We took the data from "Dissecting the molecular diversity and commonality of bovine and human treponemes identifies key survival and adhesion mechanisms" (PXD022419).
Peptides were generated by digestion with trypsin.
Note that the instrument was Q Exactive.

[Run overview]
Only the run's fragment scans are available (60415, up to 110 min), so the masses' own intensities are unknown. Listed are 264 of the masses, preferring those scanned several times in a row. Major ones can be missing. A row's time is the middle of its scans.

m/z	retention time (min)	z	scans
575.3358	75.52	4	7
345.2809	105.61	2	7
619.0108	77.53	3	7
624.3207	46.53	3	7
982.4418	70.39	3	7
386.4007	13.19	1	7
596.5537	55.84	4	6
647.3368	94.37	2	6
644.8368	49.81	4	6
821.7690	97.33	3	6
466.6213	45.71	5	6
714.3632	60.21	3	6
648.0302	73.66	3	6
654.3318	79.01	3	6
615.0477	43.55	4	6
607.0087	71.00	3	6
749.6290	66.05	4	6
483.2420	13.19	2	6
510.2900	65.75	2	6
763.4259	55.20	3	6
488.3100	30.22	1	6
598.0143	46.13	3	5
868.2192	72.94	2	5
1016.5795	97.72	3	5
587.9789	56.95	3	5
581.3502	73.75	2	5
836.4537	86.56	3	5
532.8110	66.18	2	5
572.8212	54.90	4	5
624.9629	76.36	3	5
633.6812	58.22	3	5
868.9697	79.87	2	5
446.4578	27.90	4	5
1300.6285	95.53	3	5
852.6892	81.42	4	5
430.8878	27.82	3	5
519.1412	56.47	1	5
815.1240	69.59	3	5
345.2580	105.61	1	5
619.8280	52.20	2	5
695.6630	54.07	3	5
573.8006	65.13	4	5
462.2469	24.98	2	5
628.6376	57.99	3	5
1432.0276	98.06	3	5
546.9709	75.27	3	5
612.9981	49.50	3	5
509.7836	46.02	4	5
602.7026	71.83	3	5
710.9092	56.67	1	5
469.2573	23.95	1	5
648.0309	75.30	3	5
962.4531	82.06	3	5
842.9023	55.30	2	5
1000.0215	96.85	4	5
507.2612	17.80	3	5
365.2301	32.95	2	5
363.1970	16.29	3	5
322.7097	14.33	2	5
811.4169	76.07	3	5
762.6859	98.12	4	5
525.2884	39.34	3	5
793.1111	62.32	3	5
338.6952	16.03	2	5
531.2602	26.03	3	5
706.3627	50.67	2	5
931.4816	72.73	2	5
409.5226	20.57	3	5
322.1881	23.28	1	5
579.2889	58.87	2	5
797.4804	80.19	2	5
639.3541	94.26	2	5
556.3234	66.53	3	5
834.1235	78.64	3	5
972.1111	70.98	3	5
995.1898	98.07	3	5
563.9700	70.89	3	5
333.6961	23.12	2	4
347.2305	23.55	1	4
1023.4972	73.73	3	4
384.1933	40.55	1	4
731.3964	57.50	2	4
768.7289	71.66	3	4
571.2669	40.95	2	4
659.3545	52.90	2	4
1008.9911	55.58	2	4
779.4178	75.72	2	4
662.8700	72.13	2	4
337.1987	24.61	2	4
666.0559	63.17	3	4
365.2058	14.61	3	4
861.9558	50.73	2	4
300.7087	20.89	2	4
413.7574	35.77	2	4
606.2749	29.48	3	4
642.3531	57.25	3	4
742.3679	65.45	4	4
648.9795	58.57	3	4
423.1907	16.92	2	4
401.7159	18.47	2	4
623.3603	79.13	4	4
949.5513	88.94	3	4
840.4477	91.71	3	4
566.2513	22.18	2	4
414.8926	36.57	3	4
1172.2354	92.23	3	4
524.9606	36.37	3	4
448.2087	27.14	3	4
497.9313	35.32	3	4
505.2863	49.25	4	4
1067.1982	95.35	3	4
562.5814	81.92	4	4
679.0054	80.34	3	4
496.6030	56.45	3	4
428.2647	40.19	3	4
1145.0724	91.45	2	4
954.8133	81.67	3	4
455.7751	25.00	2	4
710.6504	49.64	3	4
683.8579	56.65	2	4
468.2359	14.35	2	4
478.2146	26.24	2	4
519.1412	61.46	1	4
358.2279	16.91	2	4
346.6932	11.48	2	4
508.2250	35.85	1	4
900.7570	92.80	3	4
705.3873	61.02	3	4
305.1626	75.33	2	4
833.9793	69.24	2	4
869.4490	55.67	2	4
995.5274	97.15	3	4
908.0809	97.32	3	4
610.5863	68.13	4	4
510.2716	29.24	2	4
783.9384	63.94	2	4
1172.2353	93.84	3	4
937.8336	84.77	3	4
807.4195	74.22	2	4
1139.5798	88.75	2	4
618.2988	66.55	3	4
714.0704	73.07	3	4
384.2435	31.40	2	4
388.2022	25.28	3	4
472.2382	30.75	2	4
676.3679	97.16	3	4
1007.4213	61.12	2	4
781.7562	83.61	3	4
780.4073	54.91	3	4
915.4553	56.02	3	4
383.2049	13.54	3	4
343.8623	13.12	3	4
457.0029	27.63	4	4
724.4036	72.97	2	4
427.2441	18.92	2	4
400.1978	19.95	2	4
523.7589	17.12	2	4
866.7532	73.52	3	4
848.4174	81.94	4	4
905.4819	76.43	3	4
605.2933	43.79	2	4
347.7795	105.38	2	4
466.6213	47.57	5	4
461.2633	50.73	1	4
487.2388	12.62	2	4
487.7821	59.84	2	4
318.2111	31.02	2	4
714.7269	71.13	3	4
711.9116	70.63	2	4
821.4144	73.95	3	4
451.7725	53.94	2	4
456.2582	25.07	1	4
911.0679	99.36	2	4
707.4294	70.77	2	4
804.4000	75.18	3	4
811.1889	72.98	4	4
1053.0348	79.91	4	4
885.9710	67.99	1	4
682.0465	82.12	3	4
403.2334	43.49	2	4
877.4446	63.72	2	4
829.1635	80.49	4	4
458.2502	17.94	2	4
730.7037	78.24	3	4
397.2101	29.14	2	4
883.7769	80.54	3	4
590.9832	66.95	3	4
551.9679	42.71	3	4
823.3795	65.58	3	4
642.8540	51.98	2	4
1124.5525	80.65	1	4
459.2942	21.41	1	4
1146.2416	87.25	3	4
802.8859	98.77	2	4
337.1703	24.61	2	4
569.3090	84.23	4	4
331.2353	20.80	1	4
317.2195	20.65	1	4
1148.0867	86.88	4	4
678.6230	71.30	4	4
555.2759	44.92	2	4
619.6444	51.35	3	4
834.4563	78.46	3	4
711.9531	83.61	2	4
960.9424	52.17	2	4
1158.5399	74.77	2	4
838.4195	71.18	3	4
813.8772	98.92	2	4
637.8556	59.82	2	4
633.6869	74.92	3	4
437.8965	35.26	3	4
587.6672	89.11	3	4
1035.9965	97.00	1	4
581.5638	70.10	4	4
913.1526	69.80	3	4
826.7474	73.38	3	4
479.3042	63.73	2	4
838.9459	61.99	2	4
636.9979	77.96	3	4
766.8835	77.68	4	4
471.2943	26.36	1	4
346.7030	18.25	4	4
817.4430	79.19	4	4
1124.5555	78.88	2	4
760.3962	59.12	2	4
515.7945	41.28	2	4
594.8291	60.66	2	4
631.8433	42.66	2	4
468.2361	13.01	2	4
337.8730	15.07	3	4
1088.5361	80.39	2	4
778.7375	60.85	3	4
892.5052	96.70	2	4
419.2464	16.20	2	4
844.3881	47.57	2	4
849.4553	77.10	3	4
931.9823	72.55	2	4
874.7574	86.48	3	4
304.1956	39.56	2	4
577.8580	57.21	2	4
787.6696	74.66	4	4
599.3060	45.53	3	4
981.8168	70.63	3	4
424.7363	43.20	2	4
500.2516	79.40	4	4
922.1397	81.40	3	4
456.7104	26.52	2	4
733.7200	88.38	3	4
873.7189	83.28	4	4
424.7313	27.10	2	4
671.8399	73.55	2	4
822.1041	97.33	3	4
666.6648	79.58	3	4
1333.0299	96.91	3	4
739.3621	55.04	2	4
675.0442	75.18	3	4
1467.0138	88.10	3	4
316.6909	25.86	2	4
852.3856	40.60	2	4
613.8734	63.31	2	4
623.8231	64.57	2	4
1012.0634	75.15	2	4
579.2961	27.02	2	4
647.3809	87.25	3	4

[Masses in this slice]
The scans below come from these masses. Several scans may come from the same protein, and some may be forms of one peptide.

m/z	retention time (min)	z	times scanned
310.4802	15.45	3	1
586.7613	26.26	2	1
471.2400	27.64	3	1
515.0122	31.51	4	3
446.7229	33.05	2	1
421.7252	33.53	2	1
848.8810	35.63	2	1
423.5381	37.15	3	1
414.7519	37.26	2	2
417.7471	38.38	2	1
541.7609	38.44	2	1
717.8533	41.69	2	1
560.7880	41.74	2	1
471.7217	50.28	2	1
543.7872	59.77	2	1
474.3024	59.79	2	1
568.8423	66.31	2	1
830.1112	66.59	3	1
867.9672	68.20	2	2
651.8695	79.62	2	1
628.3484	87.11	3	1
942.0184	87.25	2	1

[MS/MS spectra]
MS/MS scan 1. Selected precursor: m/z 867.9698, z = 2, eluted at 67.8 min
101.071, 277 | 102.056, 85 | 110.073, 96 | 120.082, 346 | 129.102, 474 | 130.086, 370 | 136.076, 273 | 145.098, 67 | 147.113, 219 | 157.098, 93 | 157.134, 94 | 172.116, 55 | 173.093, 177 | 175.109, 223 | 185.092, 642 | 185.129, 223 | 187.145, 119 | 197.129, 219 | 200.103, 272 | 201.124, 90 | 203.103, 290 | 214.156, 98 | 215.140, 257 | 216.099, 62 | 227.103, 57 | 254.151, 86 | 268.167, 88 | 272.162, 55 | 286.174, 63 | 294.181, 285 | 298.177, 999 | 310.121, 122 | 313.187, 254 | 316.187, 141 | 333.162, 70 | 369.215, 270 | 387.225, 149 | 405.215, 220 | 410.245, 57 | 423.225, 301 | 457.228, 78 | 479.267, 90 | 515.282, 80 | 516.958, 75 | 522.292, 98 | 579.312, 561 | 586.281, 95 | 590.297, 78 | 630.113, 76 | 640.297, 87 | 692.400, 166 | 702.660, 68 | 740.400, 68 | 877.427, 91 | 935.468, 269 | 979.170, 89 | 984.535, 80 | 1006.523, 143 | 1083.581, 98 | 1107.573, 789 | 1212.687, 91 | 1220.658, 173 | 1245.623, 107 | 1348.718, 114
Interpretation: TTLAQITANELGVEFK (99%)
Source protein: Holliday junction branch migration complex subunit RuvB (ruvB, A0A0B7GUQ9, Treponema phagedenis)
What each peak is: b3-18 at 298.177, y10 at 1107.573, b2-18 at 185.092, y5 at 579.312, y1-18 at 129.102, y1-17 at 130.086, Imm-F at 120.082, y3 at 423.225, b2 at 203.103, y2 at 294.181, Imm-Q at 101.071, internal AQ at 200.103, b4-18 at 369.215, internal TL at 215.140, internal LAQ at 313.187, a2 at 175.109, internal LA at 185.129, y3-18 at 405.215, y1 at 147.113, internal TL-18 at 197.129, internal TA at 173.093, y11 at 1220.658, y6 at 692.400, b4 at 387.225, y9 at 1006.523, b3 at 316.187, internal TL-28 at 187.145, y12 at 1348.718, y4 at 522.292, internal LA-28 at 157.134, internal GV at 157.098, internal TLA-18 at 268.167, Imm-E at 102.056, b5 at 515.282, internal TA-28 at 145.098, internal TLA at 286.174

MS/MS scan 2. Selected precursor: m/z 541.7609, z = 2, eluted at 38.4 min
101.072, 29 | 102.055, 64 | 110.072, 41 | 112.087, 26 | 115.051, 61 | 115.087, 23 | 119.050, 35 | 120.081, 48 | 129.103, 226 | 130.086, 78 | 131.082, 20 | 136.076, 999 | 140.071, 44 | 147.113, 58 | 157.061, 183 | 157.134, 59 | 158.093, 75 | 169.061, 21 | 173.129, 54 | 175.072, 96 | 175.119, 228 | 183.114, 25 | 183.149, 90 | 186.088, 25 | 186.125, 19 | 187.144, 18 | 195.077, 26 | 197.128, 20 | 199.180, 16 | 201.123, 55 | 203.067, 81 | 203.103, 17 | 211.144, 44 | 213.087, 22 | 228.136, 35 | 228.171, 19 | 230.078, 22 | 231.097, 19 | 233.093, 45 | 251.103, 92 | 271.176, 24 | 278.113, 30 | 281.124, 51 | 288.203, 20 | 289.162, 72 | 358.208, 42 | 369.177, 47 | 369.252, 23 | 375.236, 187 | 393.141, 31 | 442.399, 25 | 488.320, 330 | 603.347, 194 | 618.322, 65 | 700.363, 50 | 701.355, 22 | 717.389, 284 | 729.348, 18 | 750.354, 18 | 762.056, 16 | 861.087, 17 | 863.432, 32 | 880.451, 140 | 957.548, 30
Interpretation: SDYNDISLR (99%)
Source protein: HD domain-containing protein (FUT82_11320, A0A0B7GQB0, Treponema phagedenis)
What each peak is: Imm-Y at 136.076, y4 at 488.320, y6 at 717.389, y1 at 175.119, y5 at 603.347, y3 at 375.236, y7 at 880.451, a2 at 175.072, b2 at 203.067, y1-17 at 158.093, internal IS at 201.123, internal IS-28 at 173.129, y6-17 at 700.363, y3-17 at 358.208, y7-17 at 863.432, internal DYN at 393.141, internal YN at 278.113, Imm-R-17 at 112.087, internal IS-18 at 183.114, y2-17 at 271.176, internal ND at 230.078, y2 at 288.203

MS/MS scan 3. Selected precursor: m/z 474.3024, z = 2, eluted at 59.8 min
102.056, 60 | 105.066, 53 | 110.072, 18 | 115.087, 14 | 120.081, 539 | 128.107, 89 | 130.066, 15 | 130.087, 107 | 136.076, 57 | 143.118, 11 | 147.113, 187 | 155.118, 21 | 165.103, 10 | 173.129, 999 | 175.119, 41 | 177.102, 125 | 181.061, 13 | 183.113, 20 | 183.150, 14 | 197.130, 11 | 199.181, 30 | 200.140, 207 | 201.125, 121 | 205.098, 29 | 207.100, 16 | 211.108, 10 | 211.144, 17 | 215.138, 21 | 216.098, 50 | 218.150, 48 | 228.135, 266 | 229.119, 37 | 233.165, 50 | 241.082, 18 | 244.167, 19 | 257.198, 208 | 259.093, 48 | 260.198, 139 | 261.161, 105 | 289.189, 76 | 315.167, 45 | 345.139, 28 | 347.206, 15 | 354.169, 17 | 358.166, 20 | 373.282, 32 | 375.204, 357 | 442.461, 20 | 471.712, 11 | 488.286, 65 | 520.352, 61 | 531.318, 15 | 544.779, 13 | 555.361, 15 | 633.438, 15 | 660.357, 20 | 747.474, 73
Interpretation: SINIFIIK (99%)
Source protein: MBL fold metallo-hydrolase (FUT82_04235, A0A0B7GTR1, Treponema phagedenis)
What each peak is: a2 at 173.129, Imm-F at 120.081, internal NIF at 375.204, internal IN at 228.135, internal IN-28 at 200.140, y1 at 147.113, y2 at 260.198, b2 at 201.125, y1-17 at 130.087, internal IF at 261.161, y6 at 747.474, internal INIF at 488.286, y4 at 520.352, internal IF-28 at 233.165, b3 at 315.167, y3 at 373.282, b2-18 at 183.113, y5 at 633.438

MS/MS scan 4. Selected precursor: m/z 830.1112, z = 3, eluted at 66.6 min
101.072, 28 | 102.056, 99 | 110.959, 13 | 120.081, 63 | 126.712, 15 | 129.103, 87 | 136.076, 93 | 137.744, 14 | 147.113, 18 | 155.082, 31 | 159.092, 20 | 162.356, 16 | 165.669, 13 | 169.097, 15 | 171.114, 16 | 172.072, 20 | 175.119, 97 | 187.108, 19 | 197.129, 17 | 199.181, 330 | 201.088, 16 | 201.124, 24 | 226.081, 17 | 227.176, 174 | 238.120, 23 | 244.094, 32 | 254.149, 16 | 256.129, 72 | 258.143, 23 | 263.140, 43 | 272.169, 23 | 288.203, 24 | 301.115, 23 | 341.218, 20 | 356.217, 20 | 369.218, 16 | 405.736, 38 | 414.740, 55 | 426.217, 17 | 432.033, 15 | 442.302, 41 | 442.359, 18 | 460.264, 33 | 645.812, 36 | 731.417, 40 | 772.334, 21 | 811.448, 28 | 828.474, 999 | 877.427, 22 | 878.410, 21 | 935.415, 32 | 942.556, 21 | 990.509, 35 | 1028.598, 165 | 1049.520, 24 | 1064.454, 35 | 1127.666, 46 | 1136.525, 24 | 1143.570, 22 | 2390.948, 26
Interpretation: LLEYKDDLGNEAVSIPGTIWVR (99%)
Source protein: Site-specific DNA-methyltransferase (FUT82_12495, A0AAE6IV25, Treponema phagedenis)
What each peak is: y7 at 828.474, a2 at 199.181, b2 at 227.176, y9 at 1028.598, Imm-E at 102.056, y1 at 175.119, Imm-Y at 136.076, internal PGT at 256.129, y7^2 at 414.740, y10 at 1127.666, y6 at 731.417, y7-18^2 at 405.736, b11^2 at 645.812, b8 at 990.509, y3 at 460.264, internal NE at 244.094, internal PG at 155.082, y7-17 at 811.448, internal SI at 201.124, internal AVS at 258.143, internal PGT-18 at 238.120, internal GNE at 301.115, b7 at 877.427, b10-18 at 1143.570, b3 at 356.217, internal GN at 172.072, Imm-W at 159.092, internal VS at 187.108, internal NE-18 at 226.081, internal LG at 171.114, internal EA at 201.088, internal VS-18 at 169.097

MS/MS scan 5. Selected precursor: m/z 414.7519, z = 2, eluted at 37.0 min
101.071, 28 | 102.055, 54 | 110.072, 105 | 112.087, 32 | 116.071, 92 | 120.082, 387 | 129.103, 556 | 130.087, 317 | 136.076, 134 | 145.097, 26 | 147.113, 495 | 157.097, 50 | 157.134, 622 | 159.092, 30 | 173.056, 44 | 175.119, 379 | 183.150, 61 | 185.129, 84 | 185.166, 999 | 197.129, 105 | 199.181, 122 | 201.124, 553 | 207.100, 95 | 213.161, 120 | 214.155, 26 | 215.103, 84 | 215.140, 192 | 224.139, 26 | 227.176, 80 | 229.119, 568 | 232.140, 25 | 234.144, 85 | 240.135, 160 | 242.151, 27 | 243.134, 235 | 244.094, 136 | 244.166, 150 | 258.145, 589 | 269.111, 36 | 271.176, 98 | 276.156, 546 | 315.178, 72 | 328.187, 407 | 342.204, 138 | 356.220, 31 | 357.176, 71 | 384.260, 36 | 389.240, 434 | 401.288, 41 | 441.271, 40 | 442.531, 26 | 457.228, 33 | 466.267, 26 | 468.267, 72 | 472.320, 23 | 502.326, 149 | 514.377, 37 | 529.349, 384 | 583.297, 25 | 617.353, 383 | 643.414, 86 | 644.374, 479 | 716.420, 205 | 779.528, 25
Interpretation: AIDGALIR (99%)
Source protein: HD domain-containing protein (FUT82_11320, A0A0B7GQB0, Treponema phagedenis)
What each peak is: a2 at 157.134, y6 at 644.374, y5 at 529.349, y1 at 175.119, y2-17 at 271.176, b2 at 185.129, b4 at 357.176, y3 at 401.288, y3-17 at 384.260, Imm-R-17 at 112.087
Probable second peptide in the scan: IVDIIEK (2+, m/z 415.26): y1 at 147.113, b2 at 213.161, y2 at 276.156, b3 at 328.187, y3 at 389.240, b4 at 441.271, y4 at 502.326, y5 at 617.353, y6 at 716.420

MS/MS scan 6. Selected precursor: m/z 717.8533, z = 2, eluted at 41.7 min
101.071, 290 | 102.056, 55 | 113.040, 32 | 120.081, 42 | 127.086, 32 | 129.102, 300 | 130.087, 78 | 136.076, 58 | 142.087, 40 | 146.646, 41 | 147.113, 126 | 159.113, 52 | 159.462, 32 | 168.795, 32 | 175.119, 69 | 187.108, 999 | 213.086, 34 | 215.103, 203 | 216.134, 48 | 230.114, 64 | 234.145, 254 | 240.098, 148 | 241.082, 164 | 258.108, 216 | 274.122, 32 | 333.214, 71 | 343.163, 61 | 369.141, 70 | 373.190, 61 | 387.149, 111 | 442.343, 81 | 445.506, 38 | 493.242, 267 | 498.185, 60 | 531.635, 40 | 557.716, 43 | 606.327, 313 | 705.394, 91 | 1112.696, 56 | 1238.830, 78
Interpretation: DVQEEQVLC(+57.02)VSK with an M+1 precursor (99%)
Source protein: Site-specific DNA-methyltransferase (FUT82_12495, A0AAE6IV25, Treponema phagedenis)
What each peak is: a2 at 187.108, y5 at 606.327, y1-18 at 129.102, Imm-Q at 101.071, y4 at 493.242, y2 at 234.145, internal QE at 258.108, b2 at 215.103, internal QE-18 at 240.098, y1 at 147.113, internal QEE at 387.149, y6 at 705.394, y1-17 at 130.087, y3 at 333.214, internal QEE-18 at 369.141, internal QE-28 at 230.114, internal VLC(+57.02) at 373.190, b3 at 343.163, Imm-E at 102.056, y2-18 at 216.134, internal LC(+57.02) at 274.122

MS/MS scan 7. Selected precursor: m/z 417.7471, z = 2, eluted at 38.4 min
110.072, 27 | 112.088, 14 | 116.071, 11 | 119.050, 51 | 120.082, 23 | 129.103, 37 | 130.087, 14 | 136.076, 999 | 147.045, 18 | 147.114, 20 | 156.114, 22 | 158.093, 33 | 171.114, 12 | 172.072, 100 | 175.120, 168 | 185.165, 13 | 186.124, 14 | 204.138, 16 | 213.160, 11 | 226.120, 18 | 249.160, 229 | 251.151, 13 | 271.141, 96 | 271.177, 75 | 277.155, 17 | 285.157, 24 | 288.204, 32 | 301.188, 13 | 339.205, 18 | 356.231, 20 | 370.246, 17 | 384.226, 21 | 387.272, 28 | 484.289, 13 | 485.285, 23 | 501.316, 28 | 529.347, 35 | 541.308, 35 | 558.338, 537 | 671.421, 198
Interpretation: YLGNVLR (99%)
Source protein: a variant or close relative of ABC transmembrane type-1 domain-containing protein (HMPREF9195_01267, A0AA87NQT2, Treponema medium)
What each peak is: Imm-Y at 136.076, y5 at 558.338, a2 at 249.160, y6 at 671.421, y1 at 175.120, internal GN at 172.072, internal GNV at 271.141, y2-17 at 271.177, y5-17 at 541.308, y1-17 at 158.093, y2 at 288.204, y3 at 387.272, y4 at 501.316, internal LGN at 285.157, internal LGNV at 384.226, b2 at 277.155, y3-17 at 370.246, Imm-R-17 at 112.088, internal VL-28 at 185.165, y4-17 at 484.289, internal LG at 171.114, internal VL at 213.160

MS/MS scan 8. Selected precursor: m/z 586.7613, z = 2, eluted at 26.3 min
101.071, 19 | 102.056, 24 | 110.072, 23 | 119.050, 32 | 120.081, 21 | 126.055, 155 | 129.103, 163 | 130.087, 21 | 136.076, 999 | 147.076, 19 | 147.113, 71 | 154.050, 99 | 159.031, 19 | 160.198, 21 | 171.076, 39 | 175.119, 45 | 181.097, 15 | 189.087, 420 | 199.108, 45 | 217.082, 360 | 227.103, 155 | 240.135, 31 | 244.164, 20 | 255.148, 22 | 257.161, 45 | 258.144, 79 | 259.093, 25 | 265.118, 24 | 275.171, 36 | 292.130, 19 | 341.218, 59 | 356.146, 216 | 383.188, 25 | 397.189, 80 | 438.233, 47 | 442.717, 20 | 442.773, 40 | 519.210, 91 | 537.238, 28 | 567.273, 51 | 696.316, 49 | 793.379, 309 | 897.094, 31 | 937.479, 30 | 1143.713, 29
Interpretation: SEYPEEYQK (99%)
Source protein: HD domain-containing protein (FUT82_11320, A0A0B7GQB0, Treponema phagedenis)
What each peak is: Imm-Y at 136.076, a2 at 189.087, b2 at 217.082, y6 at 793.379, internal PEE at 356.146, y1-18 at 129.103, internal PE at 227.103, internal EYPE at 519.210, y6^2 at 397.189, y2-17 at 258.144, y1 at 147.113, y4 at 567.273, y5 at 696.316, y3 at 438.233, y2-18 at 257.161, internal PE-28 at 199.108, y2 at 275.171, internal EE at 259.093, Imm-E at 102.056, y1-17 at 130.087, internal YQ at 292.130, Imm-Q at 101.071

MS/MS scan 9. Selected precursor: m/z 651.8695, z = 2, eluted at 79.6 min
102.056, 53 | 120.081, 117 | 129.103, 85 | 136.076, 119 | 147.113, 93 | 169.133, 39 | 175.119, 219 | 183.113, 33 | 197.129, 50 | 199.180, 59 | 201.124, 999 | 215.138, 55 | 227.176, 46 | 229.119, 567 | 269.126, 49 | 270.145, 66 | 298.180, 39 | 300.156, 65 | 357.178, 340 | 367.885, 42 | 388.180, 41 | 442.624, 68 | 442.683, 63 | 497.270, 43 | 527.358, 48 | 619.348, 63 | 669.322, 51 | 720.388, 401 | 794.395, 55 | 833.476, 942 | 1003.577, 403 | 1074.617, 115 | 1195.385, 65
Interpretation: DLAGILTTLTER (99%)
Source protein: Holliday junction branch migration complex subunit RuvB (ruvB, A0A0B7GUQ9, Treponema phagedenis)
What each peak is: a2 at 201.124, y7 at 833.476, b2 at 229.119, y9 at 1003.577, y6 at 720.388, b4 at 357.178, y1 at 175.119, y10 at 1074.617, b3 at 300.156, y5 at 619.348, internal IL-28 at 199.180, internal LT at 215.138, Imm-E at 102.056, internal LT-18 at 197.129, internal IL at 227.176, y3-17 at 388.180

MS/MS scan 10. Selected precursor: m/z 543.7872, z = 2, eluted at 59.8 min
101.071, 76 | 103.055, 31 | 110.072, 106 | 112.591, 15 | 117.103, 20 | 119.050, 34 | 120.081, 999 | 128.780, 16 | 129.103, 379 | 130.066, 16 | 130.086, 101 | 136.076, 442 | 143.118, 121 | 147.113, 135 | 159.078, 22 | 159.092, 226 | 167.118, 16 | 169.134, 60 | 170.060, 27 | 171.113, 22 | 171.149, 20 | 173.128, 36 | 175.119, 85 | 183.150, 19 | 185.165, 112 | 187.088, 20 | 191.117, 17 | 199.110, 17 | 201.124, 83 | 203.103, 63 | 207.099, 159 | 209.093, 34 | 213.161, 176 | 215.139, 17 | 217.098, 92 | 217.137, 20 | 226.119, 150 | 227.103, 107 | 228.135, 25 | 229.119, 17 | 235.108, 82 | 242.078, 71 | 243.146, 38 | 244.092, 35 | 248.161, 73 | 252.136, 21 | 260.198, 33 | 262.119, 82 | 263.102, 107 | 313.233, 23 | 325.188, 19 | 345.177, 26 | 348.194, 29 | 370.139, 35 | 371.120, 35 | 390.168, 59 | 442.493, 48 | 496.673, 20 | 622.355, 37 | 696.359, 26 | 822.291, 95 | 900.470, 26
Interpretation: none found

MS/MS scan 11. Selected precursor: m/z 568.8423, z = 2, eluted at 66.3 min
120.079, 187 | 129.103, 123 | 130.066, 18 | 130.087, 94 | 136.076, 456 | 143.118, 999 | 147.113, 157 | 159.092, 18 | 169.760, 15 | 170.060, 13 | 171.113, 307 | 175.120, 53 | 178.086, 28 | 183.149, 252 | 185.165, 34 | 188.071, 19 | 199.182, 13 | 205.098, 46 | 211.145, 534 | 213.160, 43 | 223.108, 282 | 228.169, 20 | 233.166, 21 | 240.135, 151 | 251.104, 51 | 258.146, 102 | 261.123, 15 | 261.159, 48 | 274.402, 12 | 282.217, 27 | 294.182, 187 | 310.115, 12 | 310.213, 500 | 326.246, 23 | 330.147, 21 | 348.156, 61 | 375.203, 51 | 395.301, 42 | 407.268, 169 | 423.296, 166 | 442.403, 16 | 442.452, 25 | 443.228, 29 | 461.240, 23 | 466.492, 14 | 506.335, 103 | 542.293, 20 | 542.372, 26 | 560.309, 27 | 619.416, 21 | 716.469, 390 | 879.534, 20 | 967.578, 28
Interpretation: GLSYPLVLFK (99%)
Source protein: a variant or close relative of ABC transmembrane type-1 domain-containing protein (HMPREF9195_01267, A0AA87NQT2, Treponema medium)
What each peak is: a2 at 143.118, internal PL at 211.145, y5^2 at 310.213, Imm-Y at 136.076, y6 at 716.469, b2 at 171.113, internal SY-28 at 223.108, internal PL-28 at 183.149, y2 at 294.182, Imm-F at 120.079, y3 at 407.268, internal PLVL at 423.296, y1 at 147.113, b3-18 at 240.135, y1-18 at 129.103, y4 at 506.335, b3 at 258.146, y1-17 at 130.087, internal SYP at 348.156, internal SY at 251.104, internal LF at 261.159, internal LV at 213.160, internal LV-28 at 185.165, internal LVL at 326.246, internal LSYP at 461.240, y5 at 619.416, internal SYP-18 at 330.147, internal LF-28 at 233.166, y7 at 879.534, internal YP at 261.123

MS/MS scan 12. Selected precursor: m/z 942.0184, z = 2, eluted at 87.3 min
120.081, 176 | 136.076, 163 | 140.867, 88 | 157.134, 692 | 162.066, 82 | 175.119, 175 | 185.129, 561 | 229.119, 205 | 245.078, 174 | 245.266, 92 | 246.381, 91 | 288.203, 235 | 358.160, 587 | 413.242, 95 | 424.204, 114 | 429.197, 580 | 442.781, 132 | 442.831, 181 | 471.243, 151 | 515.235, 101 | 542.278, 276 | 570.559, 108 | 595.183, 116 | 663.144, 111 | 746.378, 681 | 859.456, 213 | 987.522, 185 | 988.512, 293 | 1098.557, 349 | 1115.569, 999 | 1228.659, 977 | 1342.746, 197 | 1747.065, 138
Interpretation: AIIDELIQQITNNELR (99%)
Source protein: Site-specific DNA-methyltransferase (FUT82_12495, A0AAE6IV25, Treponema phagedenis)
What each peak is: y9 at 1115.569, y10 at 1228.659, a2 at 157.134, y6 at 746.378, internal IDE at 358.160, b2 at 185.129, y9-17 at 1098.557, b5 at 542.278, y2 at 288.203, y7 at 859.456, internal ID at 229.119, y8 at 987.522, y1 at 175.119, internal DE at 245.078, internal IIDE at 471.243, b4 at 413.242

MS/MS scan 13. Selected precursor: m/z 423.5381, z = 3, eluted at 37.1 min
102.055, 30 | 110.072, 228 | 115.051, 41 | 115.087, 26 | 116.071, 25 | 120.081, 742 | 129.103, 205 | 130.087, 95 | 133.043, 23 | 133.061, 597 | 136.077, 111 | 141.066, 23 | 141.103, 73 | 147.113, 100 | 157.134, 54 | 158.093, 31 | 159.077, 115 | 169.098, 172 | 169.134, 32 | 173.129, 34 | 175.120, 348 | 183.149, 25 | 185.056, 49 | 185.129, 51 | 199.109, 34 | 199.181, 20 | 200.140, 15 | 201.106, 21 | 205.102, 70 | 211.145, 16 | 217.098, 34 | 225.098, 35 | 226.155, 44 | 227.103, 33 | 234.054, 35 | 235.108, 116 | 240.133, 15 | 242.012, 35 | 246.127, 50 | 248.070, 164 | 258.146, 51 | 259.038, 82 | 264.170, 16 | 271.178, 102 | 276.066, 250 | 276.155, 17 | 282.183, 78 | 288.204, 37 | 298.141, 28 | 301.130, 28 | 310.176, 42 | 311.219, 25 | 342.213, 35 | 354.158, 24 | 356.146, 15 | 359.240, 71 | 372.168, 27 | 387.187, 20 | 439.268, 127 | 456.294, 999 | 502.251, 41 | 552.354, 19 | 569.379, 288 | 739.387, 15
Interpretation: AYHFDEPVYK (90%)
Source protein: a variant or close relative of ABC transmembrane type-1 domain-containing protein (HMPREF9195_01267, A0AA87NQT2, Treponema medium)
What each peak is: Imm-F at 120.081, Imm-H at 110.072, y1-18 at 129.103, b2 at 235.108, Imm-Y at 136.077, y1 at 147.113, y1-17 at 130.087, y2 at 310.176, b2-18 at 217.098, Imm-E at 102.055, b3 at 372.168, b3-18 at 354.158

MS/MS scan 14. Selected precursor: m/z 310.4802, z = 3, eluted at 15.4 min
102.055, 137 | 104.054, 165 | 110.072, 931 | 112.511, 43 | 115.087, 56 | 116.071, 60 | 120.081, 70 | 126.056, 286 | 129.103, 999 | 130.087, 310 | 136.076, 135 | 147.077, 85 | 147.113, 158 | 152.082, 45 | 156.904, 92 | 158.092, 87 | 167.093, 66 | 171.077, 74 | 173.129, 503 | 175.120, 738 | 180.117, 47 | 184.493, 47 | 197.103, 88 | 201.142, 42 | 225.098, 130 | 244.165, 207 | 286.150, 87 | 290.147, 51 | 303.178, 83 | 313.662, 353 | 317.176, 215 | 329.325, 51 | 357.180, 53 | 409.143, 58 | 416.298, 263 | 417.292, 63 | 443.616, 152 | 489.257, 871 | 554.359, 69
Interpretation: ESSHWQR (95%)
Source protein: MBL fold metallo-hydrolase (FUT82_04235, A0A0B7GTR1, Treponema phagedenis)
What each peak is: Imm-H at 110.072, y3 at 489.257, y1 at 175.120, y4^2 at 313.662, a1 at 102.055, internal SH at 225.098, internal SH-28 at 197.103, y2-17 at 286.150, y1-17 at 158.092, y2 at 303.178, y5^2 at 357.180

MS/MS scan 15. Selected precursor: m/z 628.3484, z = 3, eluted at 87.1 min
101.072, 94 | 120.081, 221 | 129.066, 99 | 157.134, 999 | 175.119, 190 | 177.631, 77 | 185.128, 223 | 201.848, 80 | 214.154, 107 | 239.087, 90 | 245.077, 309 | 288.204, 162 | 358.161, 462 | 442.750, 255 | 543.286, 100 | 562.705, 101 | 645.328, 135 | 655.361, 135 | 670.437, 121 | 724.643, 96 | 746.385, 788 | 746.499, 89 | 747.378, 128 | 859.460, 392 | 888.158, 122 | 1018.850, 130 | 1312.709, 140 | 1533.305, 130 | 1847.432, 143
Same neutral mass as scan 12, in a different charge state and at about the same time. The peaks in common include that scan's b2, y1, y2, y6 and y7.
Interpretation: AIIDELIQQITNNELR (90%)
Source protein: Site-specific DNA-methyltransferase (FUT82_12495, A0AAE6IV25, Treponema phagedenis)
What each peak is: a2 at 157.134, y6 at 746.385, internal IDE at 358.161, y7 at 859.460, internal DE at 245.077, b2 at 185.128, y1 at 175.119, y2 at 288.204, b6 at 655.361, y5 at 645.328, Imm-Q at 101.072

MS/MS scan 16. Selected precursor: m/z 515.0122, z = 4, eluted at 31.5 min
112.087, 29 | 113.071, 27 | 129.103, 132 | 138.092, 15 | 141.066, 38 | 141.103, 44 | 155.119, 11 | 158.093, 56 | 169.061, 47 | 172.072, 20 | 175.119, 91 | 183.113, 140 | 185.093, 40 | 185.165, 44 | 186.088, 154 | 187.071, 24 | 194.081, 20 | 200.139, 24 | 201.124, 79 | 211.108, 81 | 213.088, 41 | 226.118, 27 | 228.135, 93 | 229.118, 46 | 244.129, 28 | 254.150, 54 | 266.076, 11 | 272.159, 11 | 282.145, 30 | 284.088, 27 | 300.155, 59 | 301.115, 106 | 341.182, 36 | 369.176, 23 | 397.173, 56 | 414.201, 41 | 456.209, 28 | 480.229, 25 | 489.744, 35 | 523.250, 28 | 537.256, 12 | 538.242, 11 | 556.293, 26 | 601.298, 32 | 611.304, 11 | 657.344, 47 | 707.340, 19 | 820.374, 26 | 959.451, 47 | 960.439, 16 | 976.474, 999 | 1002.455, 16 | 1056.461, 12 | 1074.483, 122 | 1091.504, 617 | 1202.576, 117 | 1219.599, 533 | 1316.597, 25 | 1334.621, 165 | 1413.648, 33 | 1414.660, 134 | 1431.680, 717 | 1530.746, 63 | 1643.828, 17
Interpretation: no reliable match

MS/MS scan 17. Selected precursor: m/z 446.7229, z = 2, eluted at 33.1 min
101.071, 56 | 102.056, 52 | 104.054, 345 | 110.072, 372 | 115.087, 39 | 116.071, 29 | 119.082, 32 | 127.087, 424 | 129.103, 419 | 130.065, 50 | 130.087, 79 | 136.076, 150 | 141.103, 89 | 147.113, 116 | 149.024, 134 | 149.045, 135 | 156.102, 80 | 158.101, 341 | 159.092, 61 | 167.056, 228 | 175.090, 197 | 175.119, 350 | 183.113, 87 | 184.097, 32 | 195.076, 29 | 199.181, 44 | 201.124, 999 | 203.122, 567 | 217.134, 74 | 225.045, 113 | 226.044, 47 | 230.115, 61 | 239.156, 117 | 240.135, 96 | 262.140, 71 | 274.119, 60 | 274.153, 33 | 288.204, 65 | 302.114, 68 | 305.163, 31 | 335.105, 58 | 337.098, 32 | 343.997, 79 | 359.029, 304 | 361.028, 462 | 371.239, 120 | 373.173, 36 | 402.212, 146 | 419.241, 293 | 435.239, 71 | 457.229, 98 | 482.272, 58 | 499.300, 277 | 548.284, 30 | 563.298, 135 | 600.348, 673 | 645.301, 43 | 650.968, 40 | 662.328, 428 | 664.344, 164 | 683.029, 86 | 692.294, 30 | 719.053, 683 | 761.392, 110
Interpretation: MVNEPFR (90%)
Source protein: HD domain-containing protein (FUT82_11320, A0A0B7GQB0, Treponema phagedenis)
What each peak is: a2 at 203.122, y5 at 662.328, y1 at 175.119, Imm-M at 104.054, y3 at 419.241, y3-17 at 402.212, y6 at 761.392, Imm-E at 102.056, y5-17 at 645.301, y2-17 at 305.163, y4 at 548.284

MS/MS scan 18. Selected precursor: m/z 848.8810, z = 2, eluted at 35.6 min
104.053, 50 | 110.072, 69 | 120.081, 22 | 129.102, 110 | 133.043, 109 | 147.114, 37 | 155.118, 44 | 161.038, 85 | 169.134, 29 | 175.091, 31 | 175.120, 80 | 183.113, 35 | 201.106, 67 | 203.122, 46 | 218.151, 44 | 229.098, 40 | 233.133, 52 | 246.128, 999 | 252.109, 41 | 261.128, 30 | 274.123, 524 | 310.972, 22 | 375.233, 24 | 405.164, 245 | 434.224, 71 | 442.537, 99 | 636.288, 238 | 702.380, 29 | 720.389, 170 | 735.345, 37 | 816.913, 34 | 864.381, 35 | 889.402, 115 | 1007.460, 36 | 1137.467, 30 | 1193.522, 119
Interpretation: C(+57.02)IMVTNNEVSDSEAK (99%)
Source protein: Site-specific DNA-methyltransferase (FUT82_12495, A0AAE6IV25, Treponema phagedenis)
What each peak is: a2 at 246.128, b2 at 274.123, b3 at 405.164, y6 at 636.288, y11 at 1193.522, y1-18 at 129.102, a1 at 133.043, y4 at 434.224, Imm-M at 104.053, y2 at 218.151, y1 at 147.114, y7 at 735.345, y8 at 864.381

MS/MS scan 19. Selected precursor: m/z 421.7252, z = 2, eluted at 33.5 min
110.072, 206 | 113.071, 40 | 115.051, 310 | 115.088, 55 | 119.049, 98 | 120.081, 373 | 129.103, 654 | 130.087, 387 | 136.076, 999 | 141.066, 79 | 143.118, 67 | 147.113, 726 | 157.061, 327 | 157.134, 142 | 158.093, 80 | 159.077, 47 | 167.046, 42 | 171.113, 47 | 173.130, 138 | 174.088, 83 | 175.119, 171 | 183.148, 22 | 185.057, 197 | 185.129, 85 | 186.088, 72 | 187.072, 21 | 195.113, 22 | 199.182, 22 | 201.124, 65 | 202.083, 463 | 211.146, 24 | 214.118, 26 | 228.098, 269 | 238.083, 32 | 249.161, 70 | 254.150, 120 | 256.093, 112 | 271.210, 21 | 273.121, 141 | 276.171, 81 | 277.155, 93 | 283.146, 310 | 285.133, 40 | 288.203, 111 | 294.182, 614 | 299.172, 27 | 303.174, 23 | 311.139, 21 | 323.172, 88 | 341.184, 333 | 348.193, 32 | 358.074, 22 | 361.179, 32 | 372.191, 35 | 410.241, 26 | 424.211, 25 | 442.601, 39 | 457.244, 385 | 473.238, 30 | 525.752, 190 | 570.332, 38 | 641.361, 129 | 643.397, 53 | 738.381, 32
Interpretation: SNAIYFK (98%)
Source protein: Site-specific DNA-methyltransferase (FUT82_12495, A0AAE6IV25, Treponema phagedenis)
What each peak is: Imm-Y at 136.076, y1 at 147.113, y1-18 at 129.103, y2 at 294.182, b2 at 202.083, y1-17 at 130.087, y3 at 457.244, Imm-F at 120.081, internal YF-28 at 283.146, b2-17 at 185.057, internal AI-28 at 157.134, b3 at 273.121, y5 at 641.361, b3-17 at 256.093, y2-17 at 277.155, internal AI at 185.129, a2 at 174.088, y2-18 at 276.171, internal NA-28 at 158.093, internal NA at 186.088, y4 at 570.332, internal AIY at 348.193, y6-17 at 738.381, internal NAI at 299.172, internal YF at 311.139

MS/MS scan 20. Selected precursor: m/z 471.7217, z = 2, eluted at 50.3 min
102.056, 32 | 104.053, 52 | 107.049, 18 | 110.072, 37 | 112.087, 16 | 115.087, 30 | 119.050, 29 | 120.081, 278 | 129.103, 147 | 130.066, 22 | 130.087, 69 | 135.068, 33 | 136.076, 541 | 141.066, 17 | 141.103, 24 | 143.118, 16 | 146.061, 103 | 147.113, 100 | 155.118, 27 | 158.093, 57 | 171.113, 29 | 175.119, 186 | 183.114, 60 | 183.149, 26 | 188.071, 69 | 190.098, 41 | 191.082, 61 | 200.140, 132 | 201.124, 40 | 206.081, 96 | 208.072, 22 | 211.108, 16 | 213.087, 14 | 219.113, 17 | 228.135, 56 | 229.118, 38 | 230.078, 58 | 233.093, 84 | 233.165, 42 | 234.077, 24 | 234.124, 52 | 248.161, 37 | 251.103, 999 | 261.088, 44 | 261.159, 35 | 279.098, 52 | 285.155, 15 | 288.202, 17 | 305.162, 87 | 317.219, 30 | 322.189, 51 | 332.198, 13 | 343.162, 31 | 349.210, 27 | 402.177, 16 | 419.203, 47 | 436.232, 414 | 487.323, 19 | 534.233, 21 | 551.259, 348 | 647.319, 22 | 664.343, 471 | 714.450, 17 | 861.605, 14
Interpretation: DYLDNFR (99%)
Source protein: Site-specific DNA-methyltransferase (FUT82_12495, A0AAE6IV25, Treponema phagedenis)
What each peak is: a2 at 251.103, Imm-Y at 136.076, y5 at 664.343, y3 at 436.232, y4 at 551.259, Imm-F at 120.081, y1 at 175.119, y2-17 at 305.162, internal DN at 230.078, y1-17 at 158.093, b2 at 279.098, y2 at 322.189, y3-17 at 419.203, b2-18 at 261.088, internal LD-28 at 201.124, internal LD at 229.118, internal LDN at 343.162, y5-17 at 647.319, y4-17 at 534.233, Imm-R-17 at 112.087

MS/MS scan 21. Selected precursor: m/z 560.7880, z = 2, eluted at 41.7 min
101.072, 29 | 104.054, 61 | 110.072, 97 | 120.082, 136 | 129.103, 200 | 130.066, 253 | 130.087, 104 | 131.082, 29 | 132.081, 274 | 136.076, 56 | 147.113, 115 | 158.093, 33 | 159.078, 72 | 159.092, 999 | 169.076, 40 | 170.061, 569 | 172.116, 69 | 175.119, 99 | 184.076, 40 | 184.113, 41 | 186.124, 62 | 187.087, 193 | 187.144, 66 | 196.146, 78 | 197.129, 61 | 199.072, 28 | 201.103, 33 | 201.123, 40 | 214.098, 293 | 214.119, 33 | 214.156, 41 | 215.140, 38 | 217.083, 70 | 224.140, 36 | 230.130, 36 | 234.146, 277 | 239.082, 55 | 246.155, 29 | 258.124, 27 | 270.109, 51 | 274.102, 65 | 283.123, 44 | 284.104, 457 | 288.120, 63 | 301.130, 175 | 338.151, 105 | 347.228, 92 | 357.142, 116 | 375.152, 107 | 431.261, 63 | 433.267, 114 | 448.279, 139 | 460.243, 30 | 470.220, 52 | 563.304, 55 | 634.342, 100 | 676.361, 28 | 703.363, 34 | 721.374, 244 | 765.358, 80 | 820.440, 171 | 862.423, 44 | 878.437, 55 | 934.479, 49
Interpretation: WNVSADTLSK (99%)
Source protein: Site-specific DNA-methyltransferase (FUT82_12495, A0AAE6IV25, Treponema phagedenis)
What each peak is: Imm-W at 159.092, b2-17 at 284.104, y2 at 234.146, y7 at 721.374, y1-18 at 129.103, b2 at 301.130, y8 at 820.440, y4 at 448.279, y1 at 147.113, internal SADT at 375.152, y1-17 at 130.087, y6 at 634.342, y3 at 347.228, internal SA at 159.078, internal DT at 217.083, internal TL-28 at 187.144, internal SAD at 274.102, internal ADT at 288.120, internal NV-28 at 186.124, internal TL-18 at 197.129, y5 at 563.304, internal ADT-18 at 270.109, y9 at 934.479, b2-18 at 283.123, internal LS at 201.123, internal TL at 215.140, y7-18 at 703.363, internal NV at 214.119, internal SA-28 at 131.082, internal DT-18 at 199.072

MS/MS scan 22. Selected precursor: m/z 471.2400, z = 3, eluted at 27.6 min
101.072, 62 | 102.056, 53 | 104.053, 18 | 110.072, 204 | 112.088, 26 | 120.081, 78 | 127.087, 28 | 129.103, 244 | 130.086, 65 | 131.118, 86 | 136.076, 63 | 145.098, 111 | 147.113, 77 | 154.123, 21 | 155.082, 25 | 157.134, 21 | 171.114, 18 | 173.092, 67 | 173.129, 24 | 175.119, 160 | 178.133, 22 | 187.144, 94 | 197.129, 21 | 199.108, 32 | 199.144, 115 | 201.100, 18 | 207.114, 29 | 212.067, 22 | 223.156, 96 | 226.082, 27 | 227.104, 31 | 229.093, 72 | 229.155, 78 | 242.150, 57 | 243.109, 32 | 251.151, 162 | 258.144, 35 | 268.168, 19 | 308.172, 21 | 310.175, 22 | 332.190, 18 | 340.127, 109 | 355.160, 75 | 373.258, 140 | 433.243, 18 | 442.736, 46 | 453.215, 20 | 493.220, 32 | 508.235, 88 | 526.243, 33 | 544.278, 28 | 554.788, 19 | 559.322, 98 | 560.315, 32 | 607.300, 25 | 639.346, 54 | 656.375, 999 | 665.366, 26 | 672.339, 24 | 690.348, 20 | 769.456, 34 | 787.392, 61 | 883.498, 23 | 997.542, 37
Interpretation: HLGMSVPEQSAQK (99%)
Source protein: Holliday junction branch migration complex subunit RuvB (ruvB, A0A0B7GUQ9, Treponema phagedenis)
What each peak is: y1-18 at 129.103, Imm-H at 110.072, b2 at 251.151, a2 at 223.156, b5-18 at 508.235, y1 at 147.113, internal PEQ at 355.160, y1-17 at 130.086, Imm-Q at 101.072, y7 at 787.392, Imm-E at 102.056, y2-17 at 258.144, b5 at 526.243, y5-17 at 544.278, b6-18 at 607.300, y6-18 at 672.339, b3 at 308.172, y6 at 690.348, Imm-M at 104.053, y4 at 433.243

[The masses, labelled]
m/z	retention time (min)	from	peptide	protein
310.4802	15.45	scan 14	ESSHWQR	MBL fold metallo-hydrolase (A0A0B7GTR1)
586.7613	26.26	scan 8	SEYPEEYQK	HD domain-containing protein (A0A0B7GQB0)
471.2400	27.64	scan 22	HLGMSVPEQSAQK	ruvB
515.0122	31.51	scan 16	unknown	-
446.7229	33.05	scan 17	MVNEPFR	HD domain-containing protein (A0A0B7GQB0)
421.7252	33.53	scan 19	SNAIYFK	Site-specific DNA-methyltransferase (A0AAE6IV25)
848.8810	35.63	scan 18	C(+57.02)IMVTNNEVSDSEAK	Site-specific DNA-methyltransferase (A0AAE6IV25)
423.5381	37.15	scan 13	AYHFDEPVYK	a variant or close relative of ABC transmembrane type-1 domain-containing protein (A0AA87NQT2)
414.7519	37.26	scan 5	AIDGALIR	HD domain-containing protein (A0A0B7GQB0)
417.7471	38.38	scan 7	YLGNVLR	a variant or close relative of ABC transmembrane type-1 domain-containing protein (A0AA87NQT2)
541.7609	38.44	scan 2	SDYNDISLR	HD domain-containing protein (A0A0B7GQB0)
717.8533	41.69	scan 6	DVQEEQVLC(+57.02)VSK with an M+1 precursor	Site-specific DNA-methyltransferase (A0AAE6IV25)
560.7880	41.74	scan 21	WNVSADTLSK	Site-specific DNA-methyltransferase (A0AAE6IV25)
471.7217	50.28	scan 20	DYLDNFR	Site-specific DNA-methyltransferase (A0AAE6IV25)
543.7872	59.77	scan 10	unknown	-
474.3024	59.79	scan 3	SINIFIIK	MBL fold metallo-hydrolase (A0A0B7GTR1)
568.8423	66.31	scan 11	GLSYPLVLFK	a variant or close relative of ABC transmembrane type-1 domain-containing protein (A0AA87NQT2)
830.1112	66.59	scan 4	LLEYKDDLGNEAVSIPGTIWVR	Site-specific DNA-methyltransferase (A0AAE6IV25)
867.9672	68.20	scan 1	TTLAQITANELGVEFK	ruvB
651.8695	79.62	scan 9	DLAGILTTLTER	ruvB
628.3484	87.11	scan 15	AIIDELIQQITNNELR	Site-specific DNA-methyltransferase (A0AAE6IV25)
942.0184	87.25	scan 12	AIIDELIQQITNNELR	Site-specific DNA-methyltransferase (A0AAE6IV25)

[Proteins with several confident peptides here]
- Scans 1, 9 and 22: 3 peptides of Holliday junction branch migration complex subunit RuvB (ruvB, A0A0B7GUQ9, Treponema phagedenis). These scans cover residues 69-84, 96-107 and 327-339 of its 342 residues.
- Scans 2, 5, 8 and 17: 4 peptides of HD domain-containing protein (FUT82_11320, A0A0B7GQB0, Treponema phagedenis). These scans cover residues 87-95, 125-133, 152-158 and 336-343 of its 398 residues.
- Scans 3 and 14: 2 peptides of MBL fold metallo-hydrolase (FUT82_04235, A0A0B7GTR1, Treponema phagedenis). These scans cover residues 22-29 and 107-113 of its 329 residues.
- Scans 4, 6, 12, 15, 18, 19, 20 and 21: 7 peptides of Site-specific DNA-methyltransferase (FUT82_12495, A0AAE6IV25, Treponema phagedenis). These scans cover residues 2-17, 73-84, 357-366, 415-436, 510-524, 583-589 and 693-699 of its 705 residues.
- Scans 7, 11 and 13: 3 peptides of ABC transmembrane type-1 domain-containing protein (HMPREF9195_01267, A0AA87NQT2, Treponema medium) or of its close relatives.